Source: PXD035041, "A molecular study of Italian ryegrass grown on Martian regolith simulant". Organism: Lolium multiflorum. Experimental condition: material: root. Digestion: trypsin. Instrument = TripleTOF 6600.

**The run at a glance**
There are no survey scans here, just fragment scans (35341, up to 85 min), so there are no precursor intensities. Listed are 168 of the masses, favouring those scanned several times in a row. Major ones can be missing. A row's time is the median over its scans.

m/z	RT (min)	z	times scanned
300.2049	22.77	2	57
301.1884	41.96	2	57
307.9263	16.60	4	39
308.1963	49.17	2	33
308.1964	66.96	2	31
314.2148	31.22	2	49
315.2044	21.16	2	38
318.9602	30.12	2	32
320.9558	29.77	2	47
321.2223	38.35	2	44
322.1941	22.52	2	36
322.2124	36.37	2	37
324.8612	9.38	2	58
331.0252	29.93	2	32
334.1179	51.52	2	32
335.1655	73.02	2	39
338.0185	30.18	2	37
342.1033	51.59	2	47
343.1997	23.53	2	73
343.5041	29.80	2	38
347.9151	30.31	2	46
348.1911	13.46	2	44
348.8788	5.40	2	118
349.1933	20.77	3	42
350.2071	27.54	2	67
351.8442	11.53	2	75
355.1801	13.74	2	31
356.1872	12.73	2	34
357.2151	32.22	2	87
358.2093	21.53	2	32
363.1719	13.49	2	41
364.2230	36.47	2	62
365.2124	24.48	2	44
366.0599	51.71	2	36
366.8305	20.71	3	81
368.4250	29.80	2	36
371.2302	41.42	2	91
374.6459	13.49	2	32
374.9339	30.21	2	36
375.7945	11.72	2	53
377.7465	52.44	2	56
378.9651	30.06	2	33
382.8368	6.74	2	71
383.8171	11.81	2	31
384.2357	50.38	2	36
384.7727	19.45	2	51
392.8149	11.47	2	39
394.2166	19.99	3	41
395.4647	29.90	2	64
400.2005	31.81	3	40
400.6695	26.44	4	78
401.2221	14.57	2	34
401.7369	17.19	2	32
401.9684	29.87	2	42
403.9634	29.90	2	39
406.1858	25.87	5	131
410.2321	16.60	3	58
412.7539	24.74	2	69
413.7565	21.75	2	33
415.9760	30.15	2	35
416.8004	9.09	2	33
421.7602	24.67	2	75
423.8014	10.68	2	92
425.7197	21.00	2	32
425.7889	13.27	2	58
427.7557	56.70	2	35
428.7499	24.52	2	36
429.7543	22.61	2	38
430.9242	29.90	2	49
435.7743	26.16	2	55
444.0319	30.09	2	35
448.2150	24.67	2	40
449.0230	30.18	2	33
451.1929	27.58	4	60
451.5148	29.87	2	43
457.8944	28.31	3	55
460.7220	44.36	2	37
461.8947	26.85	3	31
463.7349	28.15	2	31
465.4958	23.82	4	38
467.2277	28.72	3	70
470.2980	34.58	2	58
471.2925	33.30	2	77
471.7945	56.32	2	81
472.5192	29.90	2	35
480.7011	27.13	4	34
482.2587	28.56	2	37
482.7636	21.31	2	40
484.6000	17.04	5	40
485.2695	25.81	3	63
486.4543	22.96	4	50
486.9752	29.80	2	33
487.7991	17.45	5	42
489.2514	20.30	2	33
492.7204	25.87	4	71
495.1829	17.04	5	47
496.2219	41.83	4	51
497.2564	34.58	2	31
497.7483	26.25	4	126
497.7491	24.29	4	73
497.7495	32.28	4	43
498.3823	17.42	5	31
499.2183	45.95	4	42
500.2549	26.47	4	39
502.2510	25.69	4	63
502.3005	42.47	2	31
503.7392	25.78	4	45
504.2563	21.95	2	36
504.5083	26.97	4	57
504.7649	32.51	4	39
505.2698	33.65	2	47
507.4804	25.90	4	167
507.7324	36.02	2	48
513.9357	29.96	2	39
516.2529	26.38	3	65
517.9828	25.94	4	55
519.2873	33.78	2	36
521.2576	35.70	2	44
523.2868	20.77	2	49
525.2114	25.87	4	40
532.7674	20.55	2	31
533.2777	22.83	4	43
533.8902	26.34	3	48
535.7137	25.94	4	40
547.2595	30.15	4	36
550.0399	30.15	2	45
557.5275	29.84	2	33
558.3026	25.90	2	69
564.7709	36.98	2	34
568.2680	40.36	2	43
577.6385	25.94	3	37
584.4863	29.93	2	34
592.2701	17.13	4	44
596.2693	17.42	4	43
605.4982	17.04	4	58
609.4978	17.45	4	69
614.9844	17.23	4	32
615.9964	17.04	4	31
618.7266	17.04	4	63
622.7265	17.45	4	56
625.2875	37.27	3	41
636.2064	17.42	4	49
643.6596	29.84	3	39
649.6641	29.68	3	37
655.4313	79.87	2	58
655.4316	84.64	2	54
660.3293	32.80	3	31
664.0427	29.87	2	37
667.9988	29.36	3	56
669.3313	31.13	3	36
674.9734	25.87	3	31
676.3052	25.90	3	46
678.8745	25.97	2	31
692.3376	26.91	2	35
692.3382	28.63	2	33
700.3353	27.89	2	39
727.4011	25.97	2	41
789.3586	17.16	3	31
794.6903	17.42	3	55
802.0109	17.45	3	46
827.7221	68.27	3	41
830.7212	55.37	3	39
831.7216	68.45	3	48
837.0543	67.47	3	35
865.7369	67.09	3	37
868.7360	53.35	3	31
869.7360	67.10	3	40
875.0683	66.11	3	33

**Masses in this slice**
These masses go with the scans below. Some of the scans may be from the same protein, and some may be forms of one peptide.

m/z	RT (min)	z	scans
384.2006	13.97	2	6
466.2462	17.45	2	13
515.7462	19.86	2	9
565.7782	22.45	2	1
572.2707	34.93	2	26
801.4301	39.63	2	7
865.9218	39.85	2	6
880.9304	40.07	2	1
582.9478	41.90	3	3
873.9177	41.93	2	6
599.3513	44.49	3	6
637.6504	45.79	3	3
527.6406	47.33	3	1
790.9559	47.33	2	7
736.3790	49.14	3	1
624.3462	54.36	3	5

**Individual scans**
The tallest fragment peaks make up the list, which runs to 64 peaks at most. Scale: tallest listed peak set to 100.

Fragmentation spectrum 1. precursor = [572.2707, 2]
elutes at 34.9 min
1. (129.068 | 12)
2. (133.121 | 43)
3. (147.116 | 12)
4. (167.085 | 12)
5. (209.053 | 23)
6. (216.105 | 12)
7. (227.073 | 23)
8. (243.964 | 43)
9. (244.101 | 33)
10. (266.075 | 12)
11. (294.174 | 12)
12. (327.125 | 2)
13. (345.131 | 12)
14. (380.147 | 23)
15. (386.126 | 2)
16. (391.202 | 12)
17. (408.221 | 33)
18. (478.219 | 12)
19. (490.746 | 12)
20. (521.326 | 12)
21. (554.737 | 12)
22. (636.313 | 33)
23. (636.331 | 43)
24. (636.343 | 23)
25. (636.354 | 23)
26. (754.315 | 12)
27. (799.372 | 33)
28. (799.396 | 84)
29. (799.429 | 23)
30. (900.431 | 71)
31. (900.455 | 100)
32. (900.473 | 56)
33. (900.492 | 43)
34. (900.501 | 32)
Interpreted peaks: y1 147.12 | a2 216.11 | b2-NH3 227.07 | b2 244.10 | y2 294.17 | b3-H2O 327.13 | b3 345.13 | internal TYD 380.15 | y3-NH3 391.20 | y3 408.22 | y4 521.33 | y5 636.33 | y6 799.40 | y7 900.46
Proposed peptide: DQTYDLNFK 0.99
From: phosphopyruvate hydratase (QYE76_069536, A0AAD8SHY3)

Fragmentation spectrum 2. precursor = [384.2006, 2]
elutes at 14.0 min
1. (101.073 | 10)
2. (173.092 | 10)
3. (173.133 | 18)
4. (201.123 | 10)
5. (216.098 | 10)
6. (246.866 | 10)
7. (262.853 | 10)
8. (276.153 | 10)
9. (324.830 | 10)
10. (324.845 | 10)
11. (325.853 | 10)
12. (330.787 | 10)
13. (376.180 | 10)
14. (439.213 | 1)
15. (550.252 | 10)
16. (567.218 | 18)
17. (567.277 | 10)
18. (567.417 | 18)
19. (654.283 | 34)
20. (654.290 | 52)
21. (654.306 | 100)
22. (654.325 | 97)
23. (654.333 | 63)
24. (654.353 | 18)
Interpreted peaks: a2 173.13 | b2 201.12 | y2 276.15 | y5-NH3 550.25 | y5 567.28 | y6 654.31
Proposed peptide: LSGYAEK 0.75
From: Aluminum-activated malate transporter 10 (QYE76_024311, A0AAD8RFZ2), if the peptide is right

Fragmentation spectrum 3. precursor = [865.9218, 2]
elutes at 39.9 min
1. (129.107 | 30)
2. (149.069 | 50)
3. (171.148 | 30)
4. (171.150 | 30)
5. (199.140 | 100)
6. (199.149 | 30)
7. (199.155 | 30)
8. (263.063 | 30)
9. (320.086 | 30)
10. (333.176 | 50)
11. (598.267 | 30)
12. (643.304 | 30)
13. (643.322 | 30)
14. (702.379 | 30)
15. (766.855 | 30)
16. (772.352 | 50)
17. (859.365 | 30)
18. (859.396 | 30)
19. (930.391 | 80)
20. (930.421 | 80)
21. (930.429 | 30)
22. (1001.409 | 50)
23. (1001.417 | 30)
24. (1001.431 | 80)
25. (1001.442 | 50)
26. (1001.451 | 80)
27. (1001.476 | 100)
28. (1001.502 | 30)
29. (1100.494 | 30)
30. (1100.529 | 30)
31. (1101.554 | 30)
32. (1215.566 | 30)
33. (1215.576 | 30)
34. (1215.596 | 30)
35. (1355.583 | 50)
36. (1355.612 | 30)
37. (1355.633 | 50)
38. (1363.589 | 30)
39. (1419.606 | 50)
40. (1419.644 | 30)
Interpreted peaks: a2 171.15 | b2 199.14 | internal GM(ox)D 320.09 | y3 333.18 | y5 643.30 | y14(2+) 766.86 | y6 772.35 | y7 859.40 | y8 930.42 | y9 1001.45 | y10 1100.53 | y11 1215.57 | y13-CH4SO 1355.61 | y13 1419.61
Proposed peptide: VVIGM(ox)DVAASEFYGEK 0.99
From: a variant or close relative of phosphopyruvate hydratase (QYE76_069536, A0AAD8SHY3)

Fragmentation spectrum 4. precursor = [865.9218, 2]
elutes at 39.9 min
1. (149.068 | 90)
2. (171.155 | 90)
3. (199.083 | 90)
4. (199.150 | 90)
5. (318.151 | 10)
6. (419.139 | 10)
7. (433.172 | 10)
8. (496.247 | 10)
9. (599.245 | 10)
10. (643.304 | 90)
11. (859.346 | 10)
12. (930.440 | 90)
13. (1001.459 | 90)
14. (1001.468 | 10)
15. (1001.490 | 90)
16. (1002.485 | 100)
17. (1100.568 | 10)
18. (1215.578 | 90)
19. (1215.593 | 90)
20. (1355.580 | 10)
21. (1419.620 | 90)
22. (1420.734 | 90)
The same precursor as scan 3 and at about the same time. The peaks in common include scan 3's y5, y8, y9, y11 and y13.
Interpreted peaks: a2 171.16 | b2 199.15 | internal IGM(ox) 318.15 | y4 496.25 | y5 643.30 | y8 930.44 | y9 1001.46 | y10 1100.57 | y11 1215.58 | y13 1419.62
Proposed peptide: VVIGM(ox)DVAASEFYGEK 0.99
From: a variant or close relative of phosphopyruvate hydratase (QYE76_069536, A0AAD8SHY3)

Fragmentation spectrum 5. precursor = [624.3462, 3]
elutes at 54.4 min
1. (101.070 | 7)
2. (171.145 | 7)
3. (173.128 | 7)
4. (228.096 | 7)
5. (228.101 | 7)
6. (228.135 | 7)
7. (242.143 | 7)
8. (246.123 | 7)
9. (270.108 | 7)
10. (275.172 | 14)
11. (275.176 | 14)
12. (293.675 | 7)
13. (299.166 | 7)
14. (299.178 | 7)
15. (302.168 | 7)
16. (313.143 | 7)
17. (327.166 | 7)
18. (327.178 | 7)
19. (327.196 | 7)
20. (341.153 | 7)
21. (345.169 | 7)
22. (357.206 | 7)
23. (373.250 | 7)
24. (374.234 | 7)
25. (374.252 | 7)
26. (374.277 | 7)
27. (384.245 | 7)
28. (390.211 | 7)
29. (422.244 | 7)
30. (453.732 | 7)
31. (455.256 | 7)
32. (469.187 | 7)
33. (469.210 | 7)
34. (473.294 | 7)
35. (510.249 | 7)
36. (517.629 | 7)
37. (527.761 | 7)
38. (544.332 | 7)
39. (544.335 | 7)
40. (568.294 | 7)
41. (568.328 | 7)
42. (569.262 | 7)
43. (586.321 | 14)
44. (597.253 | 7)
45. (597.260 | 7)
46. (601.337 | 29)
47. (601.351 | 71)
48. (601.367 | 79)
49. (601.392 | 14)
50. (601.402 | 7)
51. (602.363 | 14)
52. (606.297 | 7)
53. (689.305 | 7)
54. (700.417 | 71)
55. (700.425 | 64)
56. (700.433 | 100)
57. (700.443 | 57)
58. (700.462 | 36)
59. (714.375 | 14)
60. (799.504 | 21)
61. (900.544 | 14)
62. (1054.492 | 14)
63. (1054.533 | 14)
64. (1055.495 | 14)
Interpreted peaks: imm Q 101.07 | b3-H2O 228.10 | internal VGA 228.14 | y3 275.17 | b4-H2O 327.17 | internal VVGA 327.20 | b4 345.17 | y4-NH3 357.21 | y4 374.23 | y5 473.29 | y6 544.34 | b6-H2O 568.29 | b6 586.32 | y7 601.37 | y7 13C 602.36 | y8 700.43 | b7 714.38 | y9 799.50 | y10 900.54 | b11-H2O 1054.53 | b11-NH3 1055.50
Proposed peptide: TGSVLQQAGETVVGAVVGAK 0.99
From: Uncharacterized protein (QYE76_016248, A0AAD8U5Y0)

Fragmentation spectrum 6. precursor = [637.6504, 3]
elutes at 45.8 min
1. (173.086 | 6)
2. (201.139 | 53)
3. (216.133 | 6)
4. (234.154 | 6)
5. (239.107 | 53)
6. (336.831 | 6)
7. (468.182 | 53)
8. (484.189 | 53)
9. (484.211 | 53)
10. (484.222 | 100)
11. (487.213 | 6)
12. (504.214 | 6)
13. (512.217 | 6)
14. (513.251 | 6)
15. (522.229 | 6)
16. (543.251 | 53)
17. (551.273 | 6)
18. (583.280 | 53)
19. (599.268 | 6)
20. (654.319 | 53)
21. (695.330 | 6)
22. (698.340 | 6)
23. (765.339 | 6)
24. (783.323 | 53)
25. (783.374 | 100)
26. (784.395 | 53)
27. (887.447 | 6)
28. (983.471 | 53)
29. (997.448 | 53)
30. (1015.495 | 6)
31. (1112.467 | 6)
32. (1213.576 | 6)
Interpreted peaks: y2-H2O 216.13 | y2 234.15 | y4 484.21 | y5 583.28 | y6 654.32 | y7-H2O 765.34 | y7 783.37 | y9 983.47 | b10 1015.50 | y11 1213.58
Proposed peptide: VNQIGSVTESIEAVSM(diox)SK 0.40
From: a variant or close relative of phosphopyruvate hydratase (QYE76_069536, A0AAD8SHY3), if the peptide is right

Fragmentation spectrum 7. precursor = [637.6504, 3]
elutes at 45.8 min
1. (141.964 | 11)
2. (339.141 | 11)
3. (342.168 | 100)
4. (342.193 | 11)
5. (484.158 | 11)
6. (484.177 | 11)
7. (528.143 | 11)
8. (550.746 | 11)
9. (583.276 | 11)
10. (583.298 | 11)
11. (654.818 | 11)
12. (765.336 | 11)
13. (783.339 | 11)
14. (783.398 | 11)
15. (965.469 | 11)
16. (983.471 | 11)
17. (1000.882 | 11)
Interpreted peaks: b3 342.17 | y5 583.28 | y7-H2O 765.34 | y7 783.34 | y9-H2O 965.47 | y9 983.47
Proposed peptide: VNQIGSVTESIEAVSM(diox)SK 0.35
From: a variant or close relative of phosphopyruvate hydratase (QYE76_069536, A0AAD8SHY3), if the peptide is right

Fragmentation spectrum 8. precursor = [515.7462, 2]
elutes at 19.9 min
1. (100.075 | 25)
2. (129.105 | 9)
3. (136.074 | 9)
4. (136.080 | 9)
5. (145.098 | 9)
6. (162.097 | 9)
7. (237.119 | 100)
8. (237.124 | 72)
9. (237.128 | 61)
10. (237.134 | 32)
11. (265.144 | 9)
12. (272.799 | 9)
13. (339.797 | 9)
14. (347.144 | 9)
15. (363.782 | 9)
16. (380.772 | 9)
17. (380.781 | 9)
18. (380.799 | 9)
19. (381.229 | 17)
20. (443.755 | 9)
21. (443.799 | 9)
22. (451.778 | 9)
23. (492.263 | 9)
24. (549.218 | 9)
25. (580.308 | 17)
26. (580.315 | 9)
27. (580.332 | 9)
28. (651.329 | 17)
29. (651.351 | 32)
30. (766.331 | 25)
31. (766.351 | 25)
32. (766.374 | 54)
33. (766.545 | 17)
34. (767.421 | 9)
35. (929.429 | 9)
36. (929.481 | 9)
Interpreted peaks: y1-H2O 129.11 | imm Y 136.07 | a2 237.12 | y4-NH3 492.26 | y5 580.31 | y6 651.35 | y7 766.37 | y8 929.43
Proposed peptide: TYDAAQYAK 0.99
From: Uncharacterized protein (QYE76_016248, A0AAD8U5Y0)

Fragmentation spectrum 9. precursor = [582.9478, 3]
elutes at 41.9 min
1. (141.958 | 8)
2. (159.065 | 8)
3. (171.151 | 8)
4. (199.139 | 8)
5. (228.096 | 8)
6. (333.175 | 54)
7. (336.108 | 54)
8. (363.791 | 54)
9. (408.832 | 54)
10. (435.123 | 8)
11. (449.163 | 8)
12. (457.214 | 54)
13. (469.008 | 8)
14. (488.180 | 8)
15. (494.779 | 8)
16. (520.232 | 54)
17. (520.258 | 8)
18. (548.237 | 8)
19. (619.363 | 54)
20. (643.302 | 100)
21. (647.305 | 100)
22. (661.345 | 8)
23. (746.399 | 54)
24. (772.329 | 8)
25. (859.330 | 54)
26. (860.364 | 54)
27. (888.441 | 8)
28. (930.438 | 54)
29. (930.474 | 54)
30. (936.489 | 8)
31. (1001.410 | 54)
Relative to scan 3, this peptide measures about 15.99 Da heavier. The peaks in common include that scan's b2, y3, y5 and y8.
Interpreted peaks: a2 171.15 | b2 199.14 | y3 333.18 | internal IGM(diox)D 449.16 | y8-NH3(2+) 457.21 | y5 643.30 | b6 647.31 | b7 746.40 | y6 772.33 | b9 888.44 | y8 930.44 | y9 1001.41
Proposed peptide: VVIGM(diox)DVAASEFYGEK 0.80
From: a variant or close relative of phosphopyruvate hydratase (QYE76_069536, A0AAD8SHY3), if the peptide is right

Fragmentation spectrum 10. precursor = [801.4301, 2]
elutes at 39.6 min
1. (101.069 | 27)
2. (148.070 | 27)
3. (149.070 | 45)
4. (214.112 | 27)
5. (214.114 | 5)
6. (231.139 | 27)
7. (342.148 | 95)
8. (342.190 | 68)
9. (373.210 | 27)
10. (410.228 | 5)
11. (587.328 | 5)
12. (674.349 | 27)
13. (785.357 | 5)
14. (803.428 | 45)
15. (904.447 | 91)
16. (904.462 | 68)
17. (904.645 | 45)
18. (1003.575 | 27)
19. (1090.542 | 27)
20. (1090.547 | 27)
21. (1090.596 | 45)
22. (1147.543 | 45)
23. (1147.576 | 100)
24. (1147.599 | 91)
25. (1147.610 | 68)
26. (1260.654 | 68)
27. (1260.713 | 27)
Interpreted peaks: imm Q 101.07 | b2 214.11 | b3 342.19 | y5 587.33 | y7 803.43 | y8 904.46 | y9 1003.58 | y10 1090.60 | y11 1147.60 | y12 1260.65
Proposed peptide: VNQIGSVTESIEAVR 0.99
From: phosphopyruvate hydratase (QYE76_069536, A0AAD8SHY3)

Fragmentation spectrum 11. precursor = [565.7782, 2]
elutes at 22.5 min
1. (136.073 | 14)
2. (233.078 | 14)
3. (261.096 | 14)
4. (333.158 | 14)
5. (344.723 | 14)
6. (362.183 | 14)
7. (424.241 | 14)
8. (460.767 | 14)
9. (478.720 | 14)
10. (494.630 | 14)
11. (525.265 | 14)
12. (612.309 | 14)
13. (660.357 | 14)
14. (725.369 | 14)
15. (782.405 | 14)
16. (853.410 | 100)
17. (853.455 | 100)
Interpreted peaks: imm Y 136.07 | b2-NH3 261.10 | y4 525.27 | y5 612.31 | y6 725.37 | y7 782.41 | y8 853.46
Proposed peptide: YNAGLSYTNK 0.99
From: Uncharacterized protein (QYE76_004592, A0AAD8RST8)

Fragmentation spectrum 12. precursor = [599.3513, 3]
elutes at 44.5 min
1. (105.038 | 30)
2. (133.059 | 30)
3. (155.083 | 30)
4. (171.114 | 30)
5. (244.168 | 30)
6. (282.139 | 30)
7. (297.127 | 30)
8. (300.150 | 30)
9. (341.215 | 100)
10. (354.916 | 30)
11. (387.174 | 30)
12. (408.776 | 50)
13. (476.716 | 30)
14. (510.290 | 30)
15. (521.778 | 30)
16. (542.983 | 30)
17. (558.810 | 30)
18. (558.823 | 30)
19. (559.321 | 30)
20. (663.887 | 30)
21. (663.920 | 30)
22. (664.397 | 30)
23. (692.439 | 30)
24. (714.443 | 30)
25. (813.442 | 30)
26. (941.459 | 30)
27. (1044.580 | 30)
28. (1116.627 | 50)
Interpreted peaks: b2 171.11 | y2 244.17 | internal PTT-H2O 282.14 | internal PTT 300.15 | y3 341.22 | y9(2+) 510.29 | y10(2+) 558.82 | y10(2+) 13C 559.32 | y12(2+) 663.89 | y12(2+) 13C 664.40 | y15(2+) 813.44 | y10 1116.63
Proposed peptide: LGPTTPLPDLVTIHPPK 0.90
From: 30S ribosomal protein S3, chloroplastic (QYE76_032741, A0AAD8QU94)

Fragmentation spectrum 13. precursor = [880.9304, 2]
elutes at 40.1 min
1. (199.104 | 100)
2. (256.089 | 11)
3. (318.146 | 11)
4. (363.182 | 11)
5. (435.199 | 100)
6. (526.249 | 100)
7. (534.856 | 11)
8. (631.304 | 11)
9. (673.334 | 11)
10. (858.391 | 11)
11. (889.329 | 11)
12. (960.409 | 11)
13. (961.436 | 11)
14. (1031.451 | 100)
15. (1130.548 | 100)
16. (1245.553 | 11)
Interpreted peaks: internal IGM(ox) 318.15 | y3 363.18 | y4 526.25 | b6 631.30 | y5 673.33 | y8 960.41 | y9 1031.45 | y10 1130.55 | y11 1245.55
Proposed peptide: VVIGM(ox)DVAASEFYSEK 0.90
From: phosphopyruvate hydratase (QYE76_069536, A0AAD8SHY3)

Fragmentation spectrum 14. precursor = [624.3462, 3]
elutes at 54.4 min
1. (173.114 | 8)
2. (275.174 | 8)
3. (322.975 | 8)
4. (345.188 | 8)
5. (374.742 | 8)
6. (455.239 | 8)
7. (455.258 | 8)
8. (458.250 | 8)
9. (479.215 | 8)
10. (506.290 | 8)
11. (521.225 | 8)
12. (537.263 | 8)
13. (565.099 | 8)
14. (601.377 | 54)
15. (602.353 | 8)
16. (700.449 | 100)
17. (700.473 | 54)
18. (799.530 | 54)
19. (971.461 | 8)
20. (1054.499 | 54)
Same precursor as scan 5 and at about the same time. Recurring here: that scan's y3, y7 and y8.
Interpreted peaks: y3 275.17 | b4 345.19 | b5 458.25 | y11-H2O(2+) 506.29 | y7 601.38 | y8 700.45 | y9 799.53 | b10 971.46 | b11-H2O 1054.50
Proposed peptide: TGSVLQQAGETVVGAVVGAK 0.90
From: Uncharacterized protein (QYE76_016248, A0AAD8U5Y0)

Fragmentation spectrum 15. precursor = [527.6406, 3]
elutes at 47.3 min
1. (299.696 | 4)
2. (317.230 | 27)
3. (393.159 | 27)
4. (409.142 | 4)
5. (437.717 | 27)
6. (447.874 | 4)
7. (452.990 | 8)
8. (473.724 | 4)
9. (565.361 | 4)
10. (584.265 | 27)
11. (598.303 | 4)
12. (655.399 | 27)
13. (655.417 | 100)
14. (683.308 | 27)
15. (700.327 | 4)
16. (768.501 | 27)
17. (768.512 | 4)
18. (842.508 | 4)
Interpreted peaks: y6(2+) 299.70 | y7 655.42 | b7-NH3 683.31 | b7 700.33 | y8 768.50
Proposed peptide: AVDNVNSIIGPALIGK 0.90
From: phosphopyruvate hydratase (QYE76_069536, A0AAD8SHY3)

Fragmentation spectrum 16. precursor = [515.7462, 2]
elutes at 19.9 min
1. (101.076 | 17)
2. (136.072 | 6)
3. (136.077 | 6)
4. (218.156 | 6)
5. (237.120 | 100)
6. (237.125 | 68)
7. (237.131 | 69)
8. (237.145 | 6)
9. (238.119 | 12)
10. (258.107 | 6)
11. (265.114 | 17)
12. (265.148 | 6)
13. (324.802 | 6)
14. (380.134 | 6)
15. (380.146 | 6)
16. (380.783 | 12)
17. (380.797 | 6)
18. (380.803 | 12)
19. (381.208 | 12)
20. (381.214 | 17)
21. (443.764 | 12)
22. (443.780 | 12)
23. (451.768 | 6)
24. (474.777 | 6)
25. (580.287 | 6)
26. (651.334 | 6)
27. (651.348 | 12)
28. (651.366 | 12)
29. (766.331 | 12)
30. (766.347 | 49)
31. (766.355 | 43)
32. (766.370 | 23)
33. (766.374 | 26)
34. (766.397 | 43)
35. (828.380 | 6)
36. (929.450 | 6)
Same precursor as scan 8 and at about the same time. Recurring here: scan 8's y6, y7 and y8.
Interpreted peaks: imm Y 136.08 | y2 218.16 | a2 237.13 | internal DAA 258.11 | b2 265.11 | b3 380.15 | y3 381.21 | y5 580.29 | y6 651.35 | y7 766.37 | y8 929.45
Proposed peptide: TYDAAQYAK 0.99
From: Uncharacterized protein (QYE76_016248, A0AAD8U5Y0)

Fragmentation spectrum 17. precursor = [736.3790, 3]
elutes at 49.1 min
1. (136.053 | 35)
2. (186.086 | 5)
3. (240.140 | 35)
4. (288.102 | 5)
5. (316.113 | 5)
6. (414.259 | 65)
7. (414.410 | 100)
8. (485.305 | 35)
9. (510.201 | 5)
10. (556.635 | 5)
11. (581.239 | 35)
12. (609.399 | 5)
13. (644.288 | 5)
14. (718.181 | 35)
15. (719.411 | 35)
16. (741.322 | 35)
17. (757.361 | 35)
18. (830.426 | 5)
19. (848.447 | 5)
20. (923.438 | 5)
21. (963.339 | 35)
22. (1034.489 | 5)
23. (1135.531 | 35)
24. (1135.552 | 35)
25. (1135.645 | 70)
Interpreted peaks: b2 186.09 | internal ADE 316.11 | y4 414.26 | y5 485.31 | b7 644.29 | y7 719.41 | b8 757.36 | y8-H2O 830.43 | y8 848.45 | y18-H2O(2+) 923.44 | y10 1034.49 | y11 1135.55
Proposed peptide: ANSASNVITTITADEYAAPGLK 0.90
From: Uncharacterized protein (QYE76_004592, A0AAD8RST8)

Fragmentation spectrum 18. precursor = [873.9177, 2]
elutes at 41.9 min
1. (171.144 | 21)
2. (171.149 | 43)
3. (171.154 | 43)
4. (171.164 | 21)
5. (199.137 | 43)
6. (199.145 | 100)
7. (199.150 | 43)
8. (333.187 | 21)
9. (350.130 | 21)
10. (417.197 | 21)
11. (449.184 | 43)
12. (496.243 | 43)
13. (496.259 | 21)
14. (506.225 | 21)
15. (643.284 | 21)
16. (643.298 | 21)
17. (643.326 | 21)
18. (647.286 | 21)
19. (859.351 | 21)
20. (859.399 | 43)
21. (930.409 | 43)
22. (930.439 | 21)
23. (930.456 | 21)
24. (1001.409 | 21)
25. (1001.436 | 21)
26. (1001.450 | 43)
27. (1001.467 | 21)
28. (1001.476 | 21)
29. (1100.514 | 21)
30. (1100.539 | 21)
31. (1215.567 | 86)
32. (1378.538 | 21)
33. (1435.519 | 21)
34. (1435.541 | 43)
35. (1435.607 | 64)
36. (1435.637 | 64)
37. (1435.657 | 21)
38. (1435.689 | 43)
Compared with scan 3, this peptide measures about 15.99 Da heavier. Recurring here: scan 3's b2, y5, y7, y8, y9, y10 and y11. Shifted by that mass: scan 3's y13 to 1435.61.
Interpreted peaks: a2 171.15 | b2 199.15 | y3 333.19 | internal YGE 350.13 | y4 496.24 | y5 643.30 | b6 647.29 | y7 859.40 | y8 930.41 | y9 1001.45 | y10 1100.51 | y11 1215.57 | y12 1378.54 | y13 1435.61
Proposed peptide: VVIGM(diox)DVAASEFYGEK 0.85
From: a variant or close relative of phosphopyruvate hydratase (QYE76_069536, A0AAD8SHY3)

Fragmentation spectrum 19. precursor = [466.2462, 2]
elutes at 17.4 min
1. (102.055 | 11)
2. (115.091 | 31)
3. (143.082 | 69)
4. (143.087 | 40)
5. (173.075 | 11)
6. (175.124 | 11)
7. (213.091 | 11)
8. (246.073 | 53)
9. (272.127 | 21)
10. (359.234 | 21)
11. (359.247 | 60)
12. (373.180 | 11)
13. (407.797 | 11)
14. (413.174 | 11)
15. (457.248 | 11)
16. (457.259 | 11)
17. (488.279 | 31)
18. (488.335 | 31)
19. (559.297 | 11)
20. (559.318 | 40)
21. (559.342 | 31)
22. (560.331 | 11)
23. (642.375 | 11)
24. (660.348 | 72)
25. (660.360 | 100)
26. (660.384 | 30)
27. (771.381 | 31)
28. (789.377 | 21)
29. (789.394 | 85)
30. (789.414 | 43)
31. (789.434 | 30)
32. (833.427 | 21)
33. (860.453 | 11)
Interpreted peaks: imm E 102.06 | a2 115.09 | b2 143.08 | y1 175.12 | b3 272.13 | y3 359.23 | b4 373.18 | p-H2O(2+) 457.25 | y4 488.28 | y5 559.32 | y5 13C 560.33 | y6-H2O 642.38 | y6 660.36 | y7-H2O 771.38 | y7 789.41 | y8 860.45
Proposed peptide: AAETAELAR 0.99
From: Uncharacterized protein (QYE76_016248, A0AAD8U5Y0)

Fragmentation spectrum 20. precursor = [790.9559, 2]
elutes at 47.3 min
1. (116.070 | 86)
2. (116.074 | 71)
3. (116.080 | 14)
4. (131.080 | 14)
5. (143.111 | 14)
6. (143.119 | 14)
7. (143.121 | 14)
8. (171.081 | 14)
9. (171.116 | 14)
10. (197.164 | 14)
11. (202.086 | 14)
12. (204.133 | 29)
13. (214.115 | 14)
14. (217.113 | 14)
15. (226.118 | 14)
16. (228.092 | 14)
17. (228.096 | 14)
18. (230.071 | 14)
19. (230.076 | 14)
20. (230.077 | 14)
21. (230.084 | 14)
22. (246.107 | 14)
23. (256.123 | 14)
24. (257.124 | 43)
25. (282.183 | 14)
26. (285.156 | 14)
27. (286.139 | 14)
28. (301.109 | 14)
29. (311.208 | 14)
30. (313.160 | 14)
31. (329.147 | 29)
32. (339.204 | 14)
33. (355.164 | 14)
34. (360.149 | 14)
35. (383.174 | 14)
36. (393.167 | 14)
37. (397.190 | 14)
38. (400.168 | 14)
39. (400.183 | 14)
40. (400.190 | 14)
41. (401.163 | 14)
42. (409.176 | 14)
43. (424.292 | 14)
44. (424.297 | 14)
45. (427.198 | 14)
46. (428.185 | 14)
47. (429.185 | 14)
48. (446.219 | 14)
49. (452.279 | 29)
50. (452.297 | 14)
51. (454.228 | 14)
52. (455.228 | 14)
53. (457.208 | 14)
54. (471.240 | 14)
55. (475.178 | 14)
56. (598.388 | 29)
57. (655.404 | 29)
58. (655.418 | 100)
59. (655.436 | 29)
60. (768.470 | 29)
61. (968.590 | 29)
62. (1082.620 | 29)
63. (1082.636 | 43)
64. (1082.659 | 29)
Interpreted peaks: a2 143.12 | b2 171.12 | y2 204.13 | internal GPA 226.12 | internal PAL 282.18 | b3 286.14 | internal VDN 329.15 | internal IGPA 339.20 | b4 400.18 | internal PALIG 452.28 | y6 598.39 | y7 655.42 | y8 768.47 | y10 968.59 | y11 1082.66
Proposed peptide: AVDNVNSIIGPALIGK 0.99
From: phosphopyruvate hydratase (QYE76_069536, A0AAD8SHY3)

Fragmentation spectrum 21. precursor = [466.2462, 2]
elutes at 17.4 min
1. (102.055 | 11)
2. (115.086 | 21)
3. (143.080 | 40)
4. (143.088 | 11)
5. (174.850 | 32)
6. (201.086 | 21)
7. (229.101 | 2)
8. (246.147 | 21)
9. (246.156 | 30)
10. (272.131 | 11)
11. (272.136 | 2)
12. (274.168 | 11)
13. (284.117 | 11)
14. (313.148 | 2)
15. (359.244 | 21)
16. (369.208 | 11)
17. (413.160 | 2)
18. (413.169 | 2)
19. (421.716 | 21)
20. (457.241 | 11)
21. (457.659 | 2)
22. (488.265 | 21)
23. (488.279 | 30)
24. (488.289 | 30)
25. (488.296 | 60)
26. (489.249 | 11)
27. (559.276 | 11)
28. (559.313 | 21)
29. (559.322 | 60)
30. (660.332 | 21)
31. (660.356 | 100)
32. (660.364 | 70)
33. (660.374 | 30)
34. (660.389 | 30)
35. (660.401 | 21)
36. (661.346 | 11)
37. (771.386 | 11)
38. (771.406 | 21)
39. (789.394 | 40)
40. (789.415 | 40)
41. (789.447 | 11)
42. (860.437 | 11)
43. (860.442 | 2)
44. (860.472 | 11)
The same precursor as scan 19 and at about the same time. Recurring here: scan 19's b2, b3, y3, y4, y5, y6, y7 and y8.
Interpreted peaks: imm E 102.06 | a2 115.09 | b2 143.08 | y2 246.16 | b3 272.13 | y3 359.24 | y8-H2O(2+) 421.72 | p-H2O(2+) 457.24 | y4 488.28 | y5 559.32 | y6 660.36 | y7-H2O 771.41 | y7 789.42 | y8 860.44
Proposed peptide: AAETAELAR 0.99
From: Uncharacterized protein (QYE76_016248, A0AAD8U5Y0)

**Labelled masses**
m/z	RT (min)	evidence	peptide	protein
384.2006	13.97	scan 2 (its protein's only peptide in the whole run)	LSGYAEK (uncertain)	Aluminum-activated malate transporter 10 (A0AAD8RFZ2), if the peptide is right (rests on one peptide)
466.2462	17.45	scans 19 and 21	AAETAELAR	Uncharacterized protein (A0AAD8U5Y0)
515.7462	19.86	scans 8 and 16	TYDAAQYAK	Uncharacterized protein (A0AAD8U5Y0)
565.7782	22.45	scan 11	YNAGLSYTNK	Uncharacterized protein (A0AAD8RST8)
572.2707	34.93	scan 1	DQTYDLNFK	phosphopyruvate hydratase (A0AAD8SHY3)
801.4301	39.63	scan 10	VNQIGSVTESIEAVR	phosphopyruvate hydratase (A0AAD8SHY3)
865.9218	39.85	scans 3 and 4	VVIGM(ox)DVAASEFYGEK	a variant or close relative of phosphopyruvate hydratase (A0AAD8SHY3)
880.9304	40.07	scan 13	VVIGM(ox)DVAASEFYSEK	phosphopyruvate hydratase (A0AAD8SHY3)
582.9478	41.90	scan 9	VVIGM(diox)DVAASEFYGEK (uncertain)	a variant or close relative of phosphopyruvate hydratase (A0AAD8SHY3), if the peptide is right
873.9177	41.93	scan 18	VVIGM(diox)DVAASEFYGEK	a variant or close relative of phosphopyruvate hydratase (A0AAD8SHY3)
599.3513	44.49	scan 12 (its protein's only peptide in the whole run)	LGPTTPLPDLVTIHPPK	30S ribosomal protein S3, chloroplastic (A0AAD8QU94) (rests on one peptide)
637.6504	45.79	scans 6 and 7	VNQIGSVTESIEAVSM(diox)SK (only a guess)	a variant or close relative of phosphopyruvate hydratase (A0AAD8SHY3), if the peptide is right
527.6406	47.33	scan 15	AVDNVNSIIGPALIGK	phosphopyruvate hydratase (A0AAD8SHY3)
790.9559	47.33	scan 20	AVDNVNSIIGPALIGK	phosphopyruvate hydratase (A0AAD8SHY3)
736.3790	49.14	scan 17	ANSASNVITTITADEYAAPGLK	Uncharacterized protein (A0AAD8RST8)
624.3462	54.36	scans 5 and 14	TGSVLQQAGETVVGAVVGAK	Uncharacterized protein (A0AAD8U5Y0)

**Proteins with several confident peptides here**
- Scans 1, 3, 4, 10, 13, 15, 18 and 20: 5 peptides of phosphopyruvate hydratase (QYE76_069536, A0AAD8SHY3) or of its close relatives. Scans 6, 7 and 9 may belong here too.
- Scans 5, 8, 14, 16, 19 and 21: 3 peptides of Uncharacterized protein (QYE76_016248, A0AAD8U5Y0). These scans cover residues 154-162, 176-184 and 194-213 of its 247 residues.
- Scans 11 and 17: 2 peptides of Uncharacterized protein (QYE76_004592, A0AAD8RST8). These scans cover residues 70-91 and 158-167 of its 275 residues.